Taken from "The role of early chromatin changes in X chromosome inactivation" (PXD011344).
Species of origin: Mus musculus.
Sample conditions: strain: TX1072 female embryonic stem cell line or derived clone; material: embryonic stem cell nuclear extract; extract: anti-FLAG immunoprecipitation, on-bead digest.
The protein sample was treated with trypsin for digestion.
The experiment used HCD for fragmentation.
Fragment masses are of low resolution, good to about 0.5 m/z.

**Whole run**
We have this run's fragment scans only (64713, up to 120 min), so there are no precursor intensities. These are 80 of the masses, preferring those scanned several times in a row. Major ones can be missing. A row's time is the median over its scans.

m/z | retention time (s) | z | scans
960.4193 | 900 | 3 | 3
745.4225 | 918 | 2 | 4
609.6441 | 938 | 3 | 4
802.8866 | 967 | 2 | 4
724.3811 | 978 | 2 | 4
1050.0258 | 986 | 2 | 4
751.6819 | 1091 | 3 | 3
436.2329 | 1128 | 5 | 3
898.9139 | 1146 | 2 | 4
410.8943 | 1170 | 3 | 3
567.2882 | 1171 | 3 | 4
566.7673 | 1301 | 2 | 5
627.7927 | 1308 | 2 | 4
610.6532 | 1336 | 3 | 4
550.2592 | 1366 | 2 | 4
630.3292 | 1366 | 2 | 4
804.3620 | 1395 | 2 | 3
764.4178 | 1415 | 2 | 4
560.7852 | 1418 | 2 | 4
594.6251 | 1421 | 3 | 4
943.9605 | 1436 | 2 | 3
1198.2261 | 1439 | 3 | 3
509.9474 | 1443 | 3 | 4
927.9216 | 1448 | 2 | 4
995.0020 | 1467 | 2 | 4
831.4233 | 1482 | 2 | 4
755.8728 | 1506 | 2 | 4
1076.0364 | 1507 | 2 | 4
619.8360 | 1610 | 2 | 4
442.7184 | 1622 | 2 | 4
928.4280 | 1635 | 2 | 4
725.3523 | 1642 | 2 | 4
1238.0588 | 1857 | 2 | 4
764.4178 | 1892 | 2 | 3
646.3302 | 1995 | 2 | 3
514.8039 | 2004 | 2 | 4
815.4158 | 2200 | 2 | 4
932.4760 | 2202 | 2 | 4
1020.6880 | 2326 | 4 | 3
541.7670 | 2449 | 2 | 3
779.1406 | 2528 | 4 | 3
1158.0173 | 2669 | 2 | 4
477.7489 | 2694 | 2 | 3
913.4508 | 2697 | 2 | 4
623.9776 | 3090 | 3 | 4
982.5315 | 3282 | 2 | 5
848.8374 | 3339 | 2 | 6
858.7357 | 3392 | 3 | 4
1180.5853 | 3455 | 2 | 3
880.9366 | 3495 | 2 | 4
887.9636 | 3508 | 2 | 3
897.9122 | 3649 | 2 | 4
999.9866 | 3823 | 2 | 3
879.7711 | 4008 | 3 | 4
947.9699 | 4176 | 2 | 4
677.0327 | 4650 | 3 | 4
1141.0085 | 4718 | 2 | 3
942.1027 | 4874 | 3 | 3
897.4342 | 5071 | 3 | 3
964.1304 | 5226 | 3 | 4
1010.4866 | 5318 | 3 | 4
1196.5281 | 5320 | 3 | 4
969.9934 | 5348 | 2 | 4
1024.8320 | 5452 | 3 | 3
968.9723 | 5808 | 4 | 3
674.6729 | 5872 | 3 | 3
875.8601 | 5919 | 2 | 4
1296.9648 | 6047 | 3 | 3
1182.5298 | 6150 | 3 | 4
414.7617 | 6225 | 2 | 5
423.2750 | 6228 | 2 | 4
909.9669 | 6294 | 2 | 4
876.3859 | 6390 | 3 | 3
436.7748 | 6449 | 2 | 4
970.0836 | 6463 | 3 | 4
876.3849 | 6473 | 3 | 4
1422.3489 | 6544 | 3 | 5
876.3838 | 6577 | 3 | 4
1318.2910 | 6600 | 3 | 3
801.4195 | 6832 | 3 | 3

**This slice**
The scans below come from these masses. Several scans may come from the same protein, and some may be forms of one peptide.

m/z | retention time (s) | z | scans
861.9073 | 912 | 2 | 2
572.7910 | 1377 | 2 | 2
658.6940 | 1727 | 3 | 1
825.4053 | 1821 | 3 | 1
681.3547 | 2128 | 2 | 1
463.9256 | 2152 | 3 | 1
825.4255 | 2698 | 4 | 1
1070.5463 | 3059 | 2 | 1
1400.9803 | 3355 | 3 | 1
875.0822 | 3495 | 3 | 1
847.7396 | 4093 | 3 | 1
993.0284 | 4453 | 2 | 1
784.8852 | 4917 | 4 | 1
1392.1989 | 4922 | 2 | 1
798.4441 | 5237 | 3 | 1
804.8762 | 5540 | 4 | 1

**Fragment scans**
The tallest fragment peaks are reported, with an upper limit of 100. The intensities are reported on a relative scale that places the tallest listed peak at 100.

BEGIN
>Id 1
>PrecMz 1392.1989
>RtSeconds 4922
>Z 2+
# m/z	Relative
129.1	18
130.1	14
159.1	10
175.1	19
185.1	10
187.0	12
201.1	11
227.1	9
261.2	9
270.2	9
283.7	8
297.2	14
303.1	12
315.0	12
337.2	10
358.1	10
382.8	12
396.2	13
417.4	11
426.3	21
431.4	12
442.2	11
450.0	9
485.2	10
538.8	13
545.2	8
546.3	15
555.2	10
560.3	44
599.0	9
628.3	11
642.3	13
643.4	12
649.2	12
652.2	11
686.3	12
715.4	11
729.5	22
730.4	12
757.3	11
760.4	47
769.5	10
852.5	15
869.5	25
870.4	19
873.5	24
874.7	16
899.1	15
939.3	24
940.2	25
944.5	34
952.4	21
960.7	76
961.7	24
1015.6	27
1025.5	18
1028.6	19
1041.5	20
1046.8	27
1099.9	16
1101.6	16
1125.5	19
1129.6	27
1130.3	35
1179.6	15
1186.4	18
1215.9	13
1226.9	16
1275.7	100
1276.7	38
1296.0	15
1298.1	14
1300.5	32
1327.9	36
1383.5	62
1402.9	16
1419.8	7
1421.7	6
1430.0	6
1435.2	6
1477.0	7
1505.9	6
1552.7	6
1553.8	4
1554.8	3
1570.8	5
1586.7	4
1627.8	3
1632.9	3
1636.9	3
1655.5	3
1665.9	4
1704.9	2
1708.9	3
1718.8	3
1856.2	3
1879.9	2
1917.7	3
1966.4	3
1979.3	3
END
Annotation: 175.1 is y1+ | 303.1 is y2+ | 431.4 is y3+ | 560.3 is y4+ | 760.4 is y6+ | 873.5 is y7+ | 944.5 is y8+ | 1015.6 is y9+ | 1275.7 is y11+ | 1552.7 is y13+ | 1665.9 is y14+ | 1879.9 is y16+ | 1327.9 is y24++ | 315.0 is b3+ | 545.2 is b5+ | 297.2 is b3-H2O+ | 642.3 is b6-NH3+ | 1101.6 is b11-NH3+ | 1383.5 is precursor-H2O++ | 1276.7 is y11+ iso1 | 1553.8 is y13+ iso1
Possible sequences:
  QSVTENSGTTIIYNPYAALSIEQQR: 99%
From: Probable ATP-dependent RNA helicase DHX35 (Dhx35, A2ACQ1)

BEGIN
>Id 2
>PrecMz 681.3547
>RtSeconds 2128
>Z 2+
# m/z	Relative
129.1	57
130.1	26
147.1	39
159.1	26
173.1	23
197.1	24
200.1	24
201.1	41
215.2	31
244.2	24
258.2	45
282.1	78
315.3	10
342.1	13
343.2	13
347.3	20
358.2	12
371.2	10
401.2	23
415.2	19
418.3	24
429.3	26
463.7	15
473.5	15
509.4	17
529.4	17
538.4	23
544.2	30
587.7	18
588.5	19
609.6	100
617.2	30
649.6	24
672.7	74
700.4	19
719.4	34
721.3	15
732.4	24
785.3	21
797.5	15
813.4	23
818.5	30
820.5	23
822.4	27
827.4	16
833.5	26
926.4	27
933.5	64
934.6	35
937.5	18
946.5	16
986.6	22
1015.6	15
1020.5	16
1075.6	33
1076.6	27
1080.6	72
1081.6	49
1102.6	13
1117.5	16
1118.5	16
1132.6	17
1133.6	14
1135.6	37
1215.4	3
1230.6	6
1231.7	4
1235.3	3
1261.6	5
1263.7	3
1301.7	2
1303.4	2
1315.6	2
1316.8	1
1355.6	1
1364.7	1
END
Annotation: 147.1 is y1+ | 347.3 is y3+ | 418.3 is y4+ | 719.4 is y7+ | 818.5 is y8+ | 933.5 is y9+ | 1080.6 is y10+ | 609.6 is y11++ | 282.1 is b3+ | 429.3 is b4+ | 544.2 is b5+ | 1015.6 is b10+ | 1102.6 is b11+ | 129.1 is y1-H2O+ | 827.4 is b8-H2O+ | 926.4 is b9-H2O+ | 401.2 is a4+ or y4-NH3+ | 672.7 is precursor-H2O++ | 934.6 is y9+ iso1 | 1081.6 is y10+ iso1
Possible sequences:
  SGHFDVTTVASIK: 99%
From: Disks large homolog 5 (Dlg5, E9Q9R9)

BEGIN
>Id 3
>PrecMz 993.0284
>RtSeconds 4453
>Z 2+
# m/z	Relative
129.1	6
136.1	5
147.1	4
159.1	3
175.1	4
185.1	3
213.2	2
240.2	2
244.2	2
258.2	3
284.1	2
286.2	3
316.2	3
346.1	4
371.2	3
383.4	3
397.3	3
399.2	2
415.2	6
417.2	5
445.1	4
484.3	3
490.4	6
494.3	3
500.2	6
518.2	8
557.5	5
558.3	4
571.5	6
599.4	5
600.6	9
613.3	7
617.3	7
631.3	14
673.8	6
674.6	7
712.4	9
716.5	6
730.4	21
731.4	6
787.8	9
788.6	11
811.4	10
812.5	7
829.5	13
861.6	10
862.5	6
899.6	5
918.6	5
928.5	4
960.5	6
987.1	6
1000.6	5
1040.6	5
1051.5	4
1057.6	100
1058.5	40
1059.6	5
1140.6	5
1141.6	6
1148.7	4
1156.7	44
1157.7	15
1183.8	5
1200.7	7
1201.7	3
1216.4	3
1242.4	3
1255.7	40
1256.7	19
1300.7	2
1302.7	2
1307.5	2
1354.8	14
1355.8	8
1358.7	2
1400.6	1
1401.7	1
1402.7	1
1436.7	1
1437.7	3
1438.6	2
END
Annotation: 175.1 is y1+ | 417.2 is y3+ | 861.6 is y8+ | 960.5 is y9+ | 1057.6 is y10+ | 1156.7 is y11+ | 1255.7 is y12+ | 1354.8 is y13+ | 415.2 is b4+ | 518.2 is b5+ | 631.3 is b6+ | 730.4 is b7+ | 829.5 is b8+ | 928.5 is b9+ | 399.2 is y3-H2O+ | 1040.6 is y10-NH3+ | 397.3 is b4-H2O+ | 500.2 is b5-H2O+ | 613.3 is b6-H2O+ | 712.4 is b7-H2O+ | 811.4 is b8-H2O+ | 258.2 is a3+ | 731.4 is b7+ iso1 | 862.5 is y8+ iso1 | 1058.5 is y10+ iso1 | 1157.7 is y11+ iso1 | 1256.7 is y12+ iso1 | 1355.8 is y13+ iso1
Possible sequences:
  TAIECLVVVPVSQASANQR: 99%
From: Probable ATP-dependent RNA helicase DHX35 (Dhx35, A2ACQ1)

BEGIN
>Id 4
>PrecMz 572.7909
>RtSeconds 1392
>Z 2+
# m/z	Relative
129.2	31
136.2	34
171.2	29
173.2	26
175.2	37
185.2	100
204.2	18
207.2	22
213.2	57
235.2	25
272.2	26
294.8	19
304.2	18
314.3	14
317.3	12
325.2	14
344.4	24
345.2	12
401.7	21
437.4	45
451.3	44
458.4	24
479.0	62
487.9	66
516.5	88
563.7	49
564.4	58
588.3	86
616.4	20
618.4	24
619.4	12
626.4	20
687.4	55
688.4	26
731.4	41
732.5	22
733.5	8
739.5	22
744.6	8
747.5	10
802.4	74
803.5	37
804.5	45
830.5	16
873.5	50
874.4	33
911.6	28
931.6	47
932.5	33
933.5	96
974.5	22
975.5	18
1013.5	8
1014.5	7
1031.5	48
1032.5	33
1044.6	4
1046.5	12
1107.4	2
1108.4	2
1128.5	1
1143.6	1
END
Annotation: 175.2 is y1+ | 873.5 is y7+ | 744.6 is b6+ | 272.2 is b2+ or y2+ | 437.4 is y7++ or b7++ | 563.7 is precursor-H2O++ | 874.4 is y7+ iso1
Possible sequences:
  DRPFVEEPR: 90%
From: Disks large homolog 5 (Dlg5, E9Q9R9)

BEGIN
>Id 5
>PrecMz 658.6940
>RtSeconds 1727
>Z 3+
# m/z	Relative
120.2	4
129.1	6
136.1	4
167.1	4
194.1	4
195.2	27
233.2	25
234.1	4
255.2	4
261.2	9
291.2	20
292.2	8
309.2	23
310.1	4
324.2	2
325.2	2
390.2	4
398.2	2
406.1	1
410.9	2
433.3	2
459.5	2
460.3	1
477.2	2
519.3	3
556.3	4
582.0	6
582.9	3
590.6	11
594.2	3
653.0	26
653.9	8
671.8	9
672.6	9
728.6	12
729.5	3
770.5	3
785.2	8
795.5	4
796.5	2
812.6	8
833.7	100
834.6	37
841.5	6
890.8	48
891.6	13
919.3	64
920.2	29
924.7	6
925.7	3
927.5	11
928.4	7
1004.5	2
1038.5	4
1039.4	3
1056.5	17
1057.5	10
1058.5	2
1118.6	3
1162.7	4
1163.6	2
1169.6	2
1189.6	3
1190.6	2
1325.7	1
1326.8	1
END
Annotation: 812.6 is y8+ | 590.6 is y11++ | 671.8 is y12++ | 728.6 is y13++ | 785.2 is y14++ | 833.7 is y15++ | 890.8 is y16++ | 594.2 is y16+++ | 919.3 is y17++ | 195.2 is b2+ | 309.2 is b3+ | 406.1 is b4+ | 519.3 is b5+ | 1162.7 is b10+ | 255.2 is y2-NH3+ | 291.2 is b3-H2O+ | 167.1 is a2+ | 653.0 is precursor-H2O+++ | 136.1 is Imm-Y | 1163.6 is b10+ iso1
Possible sequences:
  HGNPLLYPNRPSVGTVPR: 90%
From: Disks large homolog 5 (Dlg5, E9Q9R9)

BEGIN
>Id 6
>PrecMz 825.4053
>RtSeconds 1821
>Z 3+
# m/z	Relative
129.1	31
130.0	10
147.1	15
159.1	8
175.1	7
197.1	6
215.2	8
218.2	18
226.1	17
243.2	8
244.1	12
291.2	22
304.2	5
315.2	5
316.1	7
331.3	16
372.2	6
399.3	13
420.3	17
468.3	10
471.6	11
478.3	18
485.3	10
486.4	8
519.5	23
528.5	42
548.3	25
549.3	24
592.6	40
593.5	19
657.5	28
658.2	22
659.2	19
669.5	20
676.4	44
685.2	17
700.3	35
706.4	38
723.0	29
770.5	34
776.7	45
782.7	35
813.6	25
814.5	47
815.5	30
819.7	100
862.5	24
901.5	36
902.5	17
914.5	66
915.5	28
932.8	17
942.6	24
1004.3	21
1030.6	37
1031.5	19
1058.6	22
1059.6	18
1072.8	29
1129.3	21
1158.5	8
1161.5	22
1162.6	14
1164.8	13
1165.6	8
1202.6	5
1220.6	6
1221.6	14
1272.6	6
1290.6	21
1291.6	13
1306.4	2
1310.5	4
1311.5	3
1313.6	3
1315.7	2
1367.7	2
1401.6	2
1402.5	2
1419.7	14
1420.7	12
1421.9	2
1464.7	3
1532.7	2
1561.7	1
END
Annotation: 147.1 is y1+ | 218.2 is y2+ | 331.3 is y3+ | 468.3 is y4+ | 669.5 is y6+ | 770.5 is y7+ | 901.5 is y8+ | 1030.6 is y9+ | 1161.5 is y10+ | 1290.6 is y11+ | 1419.7 is y12+ | 1532.7 is y13+ | 782.7 is y20+++ | 243.2 is b2+ | 399.3 is b3+ | 814.5 is b7+ | 942.6 is b8+ | 528.5 is b9++ | 1313.6 is b11+ | 657.5 is b11++ | 723.0 is b12++ | 1004.3 is b17++ | 1072.8 is b18++ | 1129.3 is b19++ | 129.1 is y1-H2O+ | 1272.6 is y11-H2O+ | 1401.6 is y12-H2O+ | 215.2 is a2+ | 592.6 is y15+++ or b10++ | 776.7 is b20+++ or y20-H2O+++ | 819.7 is precursor-H2O+++ | 815.5 is b7+ iso1 | 902.5 is y8+ iso1 | 1031.5 is y9+ iso1 | 1162.6 is y10+ iso1 | 1291.6 is y11+ iso1 | 1402.5 is y12-H2O+ iso1 | 1420.7 is y12+ iso1
Possible sequences:
  ELRTAQDKIEEMEMTNSHLAK: 98%
From: Leucine-rich repeat flightless-interacting protein 2 (Lrrfip2, Q91WK0)

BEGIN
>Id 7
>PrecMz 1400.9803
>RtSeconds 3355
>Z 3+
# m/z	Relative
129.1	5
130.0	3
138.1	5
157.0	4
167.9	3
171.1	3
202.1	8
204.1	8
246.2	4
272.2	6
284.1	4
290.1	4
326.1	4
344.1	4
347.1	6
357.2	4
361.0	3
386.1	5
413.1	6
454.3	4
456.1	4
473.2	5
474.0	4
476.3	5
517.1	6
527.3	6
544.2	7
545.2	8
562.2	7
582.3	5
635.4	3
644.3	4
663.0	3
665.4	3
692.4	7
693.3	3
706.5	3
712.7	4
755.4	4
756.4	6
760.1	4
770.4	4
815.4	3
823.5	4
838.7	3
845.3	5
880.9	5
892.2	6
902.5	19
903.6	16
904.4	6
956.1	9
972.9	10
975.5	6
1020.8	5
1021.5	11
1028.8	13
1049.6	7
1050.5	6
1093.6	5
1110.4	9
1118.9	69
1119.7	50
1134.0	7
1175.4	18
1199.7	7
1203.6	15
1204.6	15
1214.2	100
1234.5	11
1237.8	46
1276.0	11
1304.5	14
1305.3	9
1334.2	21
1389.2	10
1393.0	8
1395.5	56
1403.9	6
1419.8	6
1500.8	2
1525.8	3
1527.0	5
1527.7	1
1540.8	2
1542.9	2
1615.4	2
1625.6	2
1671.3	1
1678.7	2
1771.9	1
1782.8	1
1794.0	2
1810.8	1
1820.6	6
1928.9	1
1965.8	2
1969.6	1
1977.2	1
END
Annotation: 246.2 is y2+ | 347.1 is y3+ | 476.3 is y4+ | 692.4 is y6+ | 902.5 is y8+ | 1049.6 is y9+ | 582.3 is y10++ | 1525.8 is y14+ | 1782.8 is y16+ | 1021.5 is y18++ | 1118.9 is y20++ | 1175.4 is y21++ | 1304.5 is y23++ | 1820.6 is y33++ | 1214.2 is y33+++ | 1237.8 is y34+++ | 1276.0 is y35+++ | 1334.2 is y37+++ | 202.1 is b2+ | 562.2 is b6+ | 845.3 is b9+ | 129.1 is y1-H2O+ | 473.2 is b5-H2O+ | 544.2 is b6-H2O+ | 545.2 is b6-NH3+ | 1110.4 is y20-H2O++ or y20-NH3++ | 693.3 is y6+ iso1 | 1050.5 is y9+ iso1
Possible sequences:
  SNSSDAPGEESSSETEKEIPVEQ(deam)KEGAFSNFPISEETVK: 35%
  SNSSDAPGEESSSETEKEIPVEQKEGAFSNFPISEETVK selected as M+1: 20%
  SNSSDAPGEESSSETEKEIPVEQKEGAFSN(deam)FPISEETVK: 10%
  something else: 35%
From: Nucleolar RNA helicase 2 (Ddx21, Q9JIK5), if the peptide is right

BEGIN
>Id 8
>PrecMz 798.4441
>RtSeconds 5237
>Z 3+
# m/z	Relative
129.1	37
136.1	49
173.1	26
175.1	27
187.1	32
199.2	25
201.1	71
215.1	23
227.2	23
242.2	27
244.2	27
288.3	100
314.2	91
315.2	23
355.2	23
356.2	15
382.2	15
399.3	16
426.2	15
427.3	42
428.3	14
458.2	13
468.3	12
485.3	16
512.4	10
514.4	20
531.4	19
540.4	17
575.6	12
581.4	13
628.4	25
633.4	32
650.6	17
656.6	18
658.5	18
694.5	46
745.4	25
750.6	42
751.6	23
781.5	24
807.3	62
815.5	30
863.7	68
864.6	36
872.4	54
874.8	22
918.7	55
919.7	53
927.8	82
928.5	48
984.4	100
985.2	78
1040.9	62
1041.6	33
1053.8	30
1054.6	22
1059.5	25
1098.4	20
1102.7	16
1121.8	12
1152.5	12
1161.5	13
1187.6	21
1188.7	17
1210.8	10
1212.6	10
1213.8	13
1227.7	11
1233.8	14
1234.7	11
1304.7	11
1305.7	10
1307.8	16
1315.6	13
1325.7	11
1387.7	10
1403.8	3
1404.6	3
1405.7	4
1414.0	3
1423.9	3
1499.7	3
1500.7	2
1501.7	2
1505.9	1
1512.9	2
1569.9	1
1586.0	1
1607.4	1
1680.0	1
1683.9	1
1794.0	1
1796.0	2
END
Annotation: 175.1 is y1+ | 288.3 is y2+ | 531.4 is y4+ | 815.5 is y6+ | 1187.6 is y9+ | 1315.6 is y10+ | 658.5 is y10++ | 1499.7 is y12+ | 750.6 is y12++ | 807.3 is y13++ | 863.7 is y14++ | 927.8 is y15++ | 984.4 is y16++ | 656.6 is y16+++ | 1040.9 is y17++ | 1161.5 is y19++ | 201.1 is b2+ | 314.2 is b3+ | 427.3 is b4+ | 540.4 is b5+ | 781.5 is b7+ | 1053.8 is b18++ | 173.1 is a2+ | 399.3 is a4+ | 512.4 is a5+ | 428.3 is b4+ iso1 | 1188.7 is y9+ iso1 | 1500.7 is y12+ iso1
Possible sequences:
  AELLLQLLLAKEQDHFQDLR: 99%
From: Disks large homolog 5 (Dlg5, E9Q9R9)

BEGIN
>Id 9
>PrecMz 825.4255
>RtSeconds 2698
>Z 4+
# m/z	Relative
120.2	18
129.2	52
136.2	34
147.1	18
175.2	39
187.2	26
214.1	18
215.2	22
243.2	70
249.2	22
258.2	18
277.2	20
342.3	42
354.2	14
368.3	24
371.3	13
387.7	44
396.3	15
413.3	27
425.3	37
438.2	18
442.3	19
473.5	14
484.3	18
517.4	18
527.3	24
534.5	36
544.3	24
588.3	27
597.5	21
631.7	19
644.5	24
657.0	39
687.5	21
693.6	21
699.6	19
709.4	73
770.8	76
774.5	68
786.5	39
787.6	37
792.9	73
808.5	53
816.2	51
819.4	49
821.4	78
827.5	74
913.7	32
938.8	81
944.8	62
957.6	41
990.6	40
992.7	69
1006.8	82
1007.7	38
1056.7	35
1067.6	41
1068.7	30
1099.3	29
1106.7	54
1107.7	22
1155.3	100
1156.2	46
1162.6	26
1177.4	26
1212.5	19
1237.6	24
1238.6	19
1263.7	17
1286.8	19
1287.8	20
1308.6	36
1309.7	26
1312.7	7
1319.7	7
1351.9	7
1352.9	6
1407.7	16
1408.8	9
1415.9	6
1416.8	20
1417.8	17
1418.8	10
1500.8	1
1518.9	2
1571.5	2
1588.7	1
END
Annotation: 147.1 is y1+ | 774.5 is y7+ | 387.7 is y7++ | 438.2 is y8++ | 1286.8 is y13+ | 1415.9 is y14+ | 827.5 is y16++ | 1106.7 is y22++ | 1155.3 is y23++ | 770.8 is y23+++ | 1351.9 is y26++ | 371.3 is b3+ | 484.3 is b4+ | 597.5 is b5+ | 990.6 is b8+ | 544.3 is b9++ | 1287.8 is b11+ | 644.5 is b11++ | 1588.7 is b14+ | 1177.4 is b22++ | 1212.5 is b23++ | 129.2 is y1-H2O+ | 258.2 is y2-H2O+ | 354.2 is b3-NH3+ | 214.1 is a2+ | 1006.8 is y20++ or b18++ | 136.2 is Imm-Y
Possible sequences:
  KIEIIEYTPTVTSLGHTEPGGEATPSKEGEK: 99%
From: Protein phosphatase Slingshot homolog 2 (Ssh2, Q5SW75)

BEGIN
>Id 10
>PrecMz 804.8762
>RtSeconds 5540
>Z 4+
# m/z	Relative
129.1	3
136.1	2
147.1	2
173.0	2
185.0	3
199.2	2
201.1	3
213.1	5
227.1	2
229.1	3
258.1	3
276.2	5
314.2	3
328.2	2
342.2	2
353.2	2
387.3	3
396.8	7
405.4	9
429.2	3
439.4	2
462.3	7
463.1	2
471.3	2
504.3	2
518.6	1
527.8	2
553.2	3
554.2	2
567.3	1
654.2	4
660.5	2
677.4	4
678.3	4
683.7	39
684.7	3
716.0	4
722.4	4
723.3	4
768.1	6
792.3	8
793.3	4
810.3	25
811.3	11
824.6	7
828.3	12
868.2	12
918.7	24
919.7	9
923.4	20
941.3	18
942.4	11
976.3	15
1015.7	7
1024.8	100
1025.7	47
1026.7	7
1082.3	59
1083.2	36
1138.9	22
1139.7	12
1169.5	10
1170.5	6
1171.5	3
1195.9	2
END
Annotation: 147.1 is y1+ | 276.2 is y2+ | 405.4 is y3+ | 504.3 is y4+ | 768.1 is y13++ | 824.6 is y14++ | 868.2 is y15++ | 918.7 is y16++ | 976.3 is y17++ | 1024.8 is y18++ | 683.7 is y18+++ | 1082.3 is y19++ | 1138.9 is y20++ | 553.2 is b5+ | 654.2 is b6+ | 828.3 is b8+ | 941.3 is b9+ | 471.3 is b9++ | 527.8 is b10++ | 1169.5 is b11+ | 258.1 is y2-H2O+ | 810.3 is b8-H2O+ | 923.4 is b9-H2O+ | 942.4 is b9+ iso1 | 1170.5 is b11+ iso1
Possible sequences:
  RGS(ph)GDTSSLIDPDTSLSELRESLSEVEEK: 90%
From: Leucine-rich repeat flightless-interacting protein 2 (Lrrfip2, Q91WK0)

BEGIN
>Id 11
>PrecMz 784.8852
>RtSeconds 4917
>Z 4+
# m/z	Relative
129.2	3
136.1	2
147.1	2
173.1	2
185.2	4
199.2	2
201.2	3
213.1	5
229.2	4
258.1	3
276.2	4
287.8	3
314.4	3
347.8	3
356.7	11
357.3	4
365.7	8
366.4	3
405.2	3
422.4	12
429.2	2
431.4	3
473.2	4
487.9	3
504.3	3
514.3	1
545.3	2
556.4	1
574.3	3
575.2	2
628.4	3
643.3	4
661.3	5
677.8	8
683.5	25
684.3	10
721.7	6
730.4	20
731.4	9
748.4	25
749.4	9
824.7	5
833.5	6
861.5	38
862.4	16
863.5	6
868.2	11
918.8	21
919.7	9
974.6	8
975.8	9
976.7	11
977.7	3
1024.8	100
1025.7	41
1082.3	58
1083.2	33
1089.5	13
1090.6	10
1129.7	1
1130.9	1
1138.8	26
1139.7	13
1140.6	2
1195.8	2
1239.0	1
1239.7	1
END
Compared with scan 10, the neutral mass is about 79.96 Da lighter. Shared peaks include scan 10's y4+, y14++, y15++, y16++, y18++, y18+++, y19++ and y20++. Shifted by that mass, divided by the ion's charge: that scan's b5+ to 473.2, b6+ to 574.3, b8+ to 748.4, b9+ to 861.5, b9++ to 431.4.
Annotation: 147.1 is y1+ | 276.2 is y2+ | 405.2 is y3+ | 504.3 is y4+ | 833.5 is y7+ | 824.7 is y14++ | 868.2 is y15++ | 918.8 is y16++ | 1024.8 is y18++ | 683.5 is y18+++ | 1082.3 is y19++ | 1138.8 is y20++ | 473.2 is b5+ | 574.3 is b6+ | 287.8 is b6++ | 661.3 is b7+ | 748.4 is b8+ | 861.5 is b9+ | 431.4 is b9++ | 974.6 is b10+ | 487.9 is b10++ | 1089.5 is b11+ | 258.1 is y2-H2O+ | 643.3 is b7-H2O+ | 730.4 is b8-H2O+ | 422.4 is b9-H2O++ | 749.4 is b8+ iso1 | 862.4 is b9+ iso1 | 1090.6 is b11+ iso1
Possible sequences:
  RGSGDTSSLIDPDTSLSELRESLSEVEEK: 99%
From: Leucine-rich repeat flightless-interacting protein 2 (Lrrfip2, Q91WK0)

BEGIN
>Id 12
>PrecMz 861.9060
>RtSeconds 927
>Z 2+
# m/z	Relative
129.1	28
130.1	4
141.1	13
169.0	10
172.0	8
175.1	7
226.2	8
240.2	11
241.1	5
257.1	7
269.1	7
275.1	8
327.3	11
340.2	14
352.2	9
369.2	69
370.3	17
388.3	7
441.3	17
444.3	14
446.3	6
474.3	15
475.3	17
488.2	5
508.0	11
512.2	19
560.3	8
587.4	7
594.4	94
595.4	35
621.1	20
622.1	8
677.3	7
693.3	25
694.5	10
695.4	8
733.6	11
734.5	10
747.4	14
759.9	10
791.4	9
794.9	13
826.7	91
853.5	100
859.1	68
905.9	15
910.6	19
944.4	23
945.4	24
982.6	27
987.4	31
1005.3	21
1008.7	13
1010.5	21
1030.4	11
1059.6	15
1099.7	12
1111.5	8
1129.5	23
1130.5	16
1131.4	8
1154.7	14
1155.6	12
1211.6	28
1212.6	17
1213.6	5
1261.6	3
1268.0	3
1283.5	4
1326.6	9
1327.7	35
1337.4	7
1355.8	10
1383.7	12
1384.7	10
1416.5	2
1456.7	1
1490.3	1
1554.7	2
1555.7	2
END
Annotation: 175.1 is y1+ | 369.2 is y3+ | 594.4 is y5+ | 693.3 is y6+ | 1010.5 is y9+ | 1154.7 is y11+ | 1211.6 is y12+ | 1326.6 is y13+ | 1383.7 is y14+ | 1554.7 is y16+ | 826.7 is y17++ | 169.0 is b2+ | 226.2 is b3+ | 340.2 is b4+ | 512.2 is b6+ | 1030.4 is b12+ | 1129.5 is b13+ | 352.2 is y3-NH3+ | 1111.5 is b13-H2O+ | 141.1 is a2+ | 370.3 is y3+ iso1 | 595.4 is y5+ iso1 | 694.5 is y6+ iso1 | 1130.5 is b13+ iso1 | 1155.6 is y11+ iso1 | 1212.6 is y12+ iso1 | 1384.7 is y14+ iso1 | 1555.7 is y16+ iso1
Possible sequences:
  APGNGDGGSTSEVPQPPR: 99%
From: Mortality factor 4-like protein 2 (Morf4l2, Q9R0Q4)

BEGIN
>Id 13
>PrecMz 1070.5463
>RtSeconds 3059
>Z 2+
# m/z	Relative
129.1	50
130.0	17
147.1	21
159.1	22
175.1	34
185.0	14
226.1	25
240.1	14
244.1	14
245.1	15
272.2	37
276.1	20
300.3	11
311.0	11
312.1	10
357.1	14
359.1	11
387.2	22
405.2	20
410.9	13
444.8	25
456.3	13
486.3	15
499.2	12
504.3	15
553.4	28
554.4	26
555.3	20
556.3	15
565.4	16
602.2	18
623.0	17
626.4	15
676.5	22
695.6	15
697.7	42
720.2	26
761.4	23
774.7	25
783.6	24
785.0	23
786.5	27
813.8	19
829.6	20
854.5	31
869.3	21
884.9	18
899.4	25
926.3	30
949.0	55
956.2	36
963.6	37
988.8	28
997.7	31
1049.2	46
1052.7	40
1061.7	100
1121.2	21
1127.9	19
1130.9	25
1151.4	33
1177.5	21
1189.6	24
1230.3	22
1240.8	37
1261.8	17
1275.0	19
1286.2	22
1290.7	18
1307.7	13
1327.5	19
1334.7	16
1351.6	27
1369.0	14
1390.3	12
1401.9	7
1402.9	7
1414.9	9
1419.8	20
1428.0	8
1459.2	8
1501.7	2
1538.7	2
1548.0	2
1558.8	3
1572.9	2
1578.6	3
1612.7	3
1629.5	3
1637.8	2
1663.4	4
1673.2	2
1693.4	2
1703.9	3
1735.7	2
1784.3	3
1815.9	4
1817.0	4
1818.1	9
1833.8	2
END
Annotation: 147.1 is y1+ | 276.1 is y2+ | 405.2 is y3+ | 504.3 is y4+ | 720.2 is y6+ | 1049.2 is y9+ | 1177.5 is y10+ | 1290.7 is y11+ | 1419.8 is y12+ | 963.6 is b8+ | 1307.7 is b11+ | 1735.7 is b15+ | 997.7 is b17++ | 129.1 is y1-H2O+ | 486.3 is y4-H2O+ | 1061.7 is precursor-H2O++
Possible sequences:
  YMQGLKELKESLSEVEEK: 99%
From: a variant or close relative of Leucine-rich repeat flightless-interacting protein 2 (Lrrfip2, Q91WK0)

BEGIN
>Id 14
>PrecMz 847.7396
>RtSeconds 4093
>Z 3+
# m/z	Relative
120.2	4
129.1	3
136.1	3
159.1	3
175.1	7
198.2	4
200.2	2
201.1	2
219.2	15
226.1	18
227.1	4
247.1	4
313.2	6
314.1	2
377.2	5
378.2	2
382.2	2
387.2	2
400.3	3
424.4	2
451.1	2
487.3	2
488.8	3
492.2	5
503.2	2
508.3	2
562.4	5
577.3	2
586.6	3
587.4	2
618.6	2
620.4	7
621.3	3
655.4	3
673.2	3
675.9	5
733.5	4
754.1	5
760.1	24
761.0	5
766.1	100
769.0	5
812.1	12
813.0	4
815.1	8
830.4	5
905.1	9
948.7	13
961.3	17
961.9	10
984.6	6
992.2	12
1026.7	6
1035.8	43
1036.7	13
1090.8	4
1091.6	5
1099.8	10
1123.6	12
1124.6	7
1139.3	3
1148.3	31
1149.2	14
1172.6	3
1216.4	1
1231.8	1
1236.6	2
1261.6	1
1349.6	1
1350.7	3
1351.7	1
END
Annotation: 175.1 is y1+ | 377.2 is y3+ | 492.2 is y4+ | 620.4 is y5+ | 488.8 is y8++ | 1123.6 is y9+ | 562.4 is y9++ | 1350.7 is y11+ | 675.9 is y11++ | 812.1 is y14++ | 948.7 is y16++ | 992.2 is y17++ | 1035.8 is y18++ | 1099.8 is y19++ | 1148.3 is y20++ | 766.1 is y20+++ | 815.1 is y21+++ | 247.1 is b2+ | 961.3 is b17++ | 830.4 is y7-NH3+ | 587.4 is b11-H2O++ | 219.2 is a2+ | 905.1 is y15++ or b16++ | 120.2 is Imm-F | 159.1 is Imm-W | 378.2 is y3+ iso1 | 621.3 is y5+ iso1 | 1124.6 is y9+ iso1 | 1351.7 is y11+ iso1
Possible sequences:
  VFPQSSSWSGQNIFENIKDSDR: 99%
From: Disks large homolog 5 (Dlg5, E9Q9R9)

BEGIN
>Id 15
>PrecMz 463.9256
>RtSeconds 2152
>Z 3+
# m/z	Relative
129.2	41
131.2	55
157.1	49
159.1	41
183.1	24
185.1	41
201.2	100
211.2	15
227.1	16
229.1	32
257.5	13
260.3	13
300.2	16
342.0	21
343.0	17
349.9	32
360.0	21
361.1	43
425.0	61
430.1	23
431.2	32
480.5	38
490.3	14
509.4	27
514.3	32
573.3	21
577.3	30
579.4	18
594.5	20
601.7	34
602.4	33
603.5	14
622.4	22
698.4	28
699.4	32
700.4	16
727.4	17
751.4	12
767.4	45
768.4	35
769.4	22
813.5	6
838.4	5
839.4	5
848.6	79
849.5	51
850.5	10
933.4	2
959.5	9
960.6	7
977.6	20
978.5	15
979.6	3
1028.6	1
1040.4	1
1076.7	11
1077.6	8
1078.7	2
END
Annotation: 509.4 is y4+ | 751.4 is y6+ | 848.6 is y7+ | 425.0 is y7++ | 977.6 is y8+ | 1076.7 is y9+ | 185.1 is b2+ | 129.2 is y1-H2O+ | 594.5 is y10-H2O++ | 157.1 is a2+ | 622.4 is y5+ or b11++ | 849.5 is y7+ iso1 | 978.5 is y8+ iso1 | 1077.6 is y9+ iso1
Possible sequences:
  LAEVEPELSFKK: 99%
From: Disks large homolog 5 (Dlg5, E9Q9R9)

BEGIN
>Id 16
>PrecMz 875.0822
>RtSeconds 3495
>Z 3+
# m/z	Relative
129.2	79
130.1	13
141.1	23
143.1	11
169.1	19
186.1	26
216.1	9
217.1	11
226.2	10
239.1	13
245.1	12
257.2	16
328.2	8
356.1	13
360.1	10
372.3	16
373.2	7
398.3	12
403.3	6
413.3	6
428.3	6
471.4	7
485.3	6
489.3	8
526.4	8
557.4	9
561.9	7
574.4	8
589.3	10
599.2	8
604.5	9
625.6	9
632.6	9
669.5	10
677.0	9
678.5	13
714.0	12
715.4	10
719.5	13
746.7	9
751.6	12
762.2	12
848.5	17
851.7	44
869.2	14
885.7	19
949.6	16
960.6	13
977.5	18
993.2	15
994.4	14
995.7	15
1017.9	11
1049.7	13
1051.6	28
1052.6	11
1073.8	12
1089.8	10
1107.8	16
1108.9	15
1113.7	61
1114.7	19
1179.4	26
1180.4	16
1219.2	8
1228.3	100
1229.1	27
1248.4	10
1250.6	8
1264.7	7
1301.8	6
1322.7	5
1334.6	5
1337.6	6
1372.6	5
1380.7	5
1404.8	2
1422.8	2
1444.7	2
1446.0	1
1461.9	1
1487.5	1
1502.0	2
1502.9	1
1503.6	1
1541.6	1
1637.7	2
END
Annotation: 574.4 is y4+ | 1051.6 is y9+ | 526.4 is y9++ | 561.9 is y10++ | 1179.4 is y11+ | 1250.6 is y12+ | 625.6 is y12++ | 1337.6 is y13+ | 669.5 is y13++ | 1228.3 is y23++ | 851.7 is y24+++ | 169.1 is b2+ | 1444.7 is b14+ | 751.6 is b15++ | 977.5 is y8-NH3+ | 1219.2 is y23-H2O++ | 678.5 is b13-H2O++ | 714.0 is b14-H2O++ | 141.1 is a2+ | 869.2 is precursor-H2O+++ | 1052.6 is y9+ iso1 | 1180.4 is y11+ iso1
Possible sequences:
  APPEFVRDVMGSSAGAGSGEFHVYR: 90%
From: PRKR-interacting protein 1 (Prkrip1, Q9CWV6)

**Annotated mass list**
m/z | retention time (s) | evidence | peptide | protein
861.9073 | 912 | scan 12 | APGNGDGGSTSEVPQPPR | Morf4l2
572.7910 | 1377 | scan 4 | DRPFVEEPR | Dlg5
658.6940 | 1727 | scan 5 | HGNPLLYPNRPSVGTVPR | Dlg5
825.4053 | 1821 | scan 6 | ELRTAQDKIEEMEMTNSHLAK | Lrrfip2
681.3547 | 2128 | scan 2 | SGHFDVTTVASIK | Dlg5
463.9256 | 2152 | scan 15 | LAEVEPELSFKK | Dlg5
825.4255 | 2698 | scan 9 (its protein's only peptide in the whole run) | KIEIIEYTPTVTSLGHTEPGGEATPSKEGEK | Ssh2 (rests on one peptide)
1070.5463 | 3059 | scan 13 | YMQGLKELKESLSEVEEK | a variant or close relative of Lrrfip2
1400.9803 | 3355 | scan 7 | SNSSDAPGEESSSETEKEIPVEQ(deam)KEGAFSNFPISEETVK (only a guess) | Ddx21, if the peptide is right
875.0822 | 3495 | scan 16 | APPEFVRDVMGSSAGAGSGEFHVYR | Prkrip1
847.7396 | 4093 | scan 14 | VFPQSSSWSGQNIFENIKDSDR | Dlg5
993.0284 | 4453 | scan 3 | TAIECLVVVPVSQASANQR | Dhx35
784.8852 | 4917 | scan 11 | RGSGDTSSLIDPDTSLSELRESLSEVEEK | Lrrfip2
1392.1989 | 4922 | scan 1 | QSVTENSGTTIIYNPYAALSIEQQR | Dhx35
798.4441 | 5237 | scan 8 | AELLLQLLLAKEQDHFQDLR | Dlg5
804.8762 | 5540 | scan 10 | RGS(ph)GDTSSLIDPDTSLSELRESLSEVEEK | Lrrfip2

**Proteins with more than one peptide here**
- Scans 1 and 3: 2 peptides of Probable ATP-dependent RNA helicase DHX35 (Dhx35, A2ACQ1). These scans cover residues 27-51 and 372-390 of its 703 residues.
- Scans 2, 4, 5, 8, 14 and 15: 6 peptides of Disks large homolog 5 (Dlg5, E9Q9R9). These scans cover residues 53-72, 795-816, 1163-1180, 1341-1349, 1608-1619 and 1797-1809 of its 1921 residues.
- Scans 6, 10, 11 and 13: 3 peptides of Leucine-rich repeat flightless-interacting protein 2 (Lrrfip2, Q91WK0) or of its close relatives.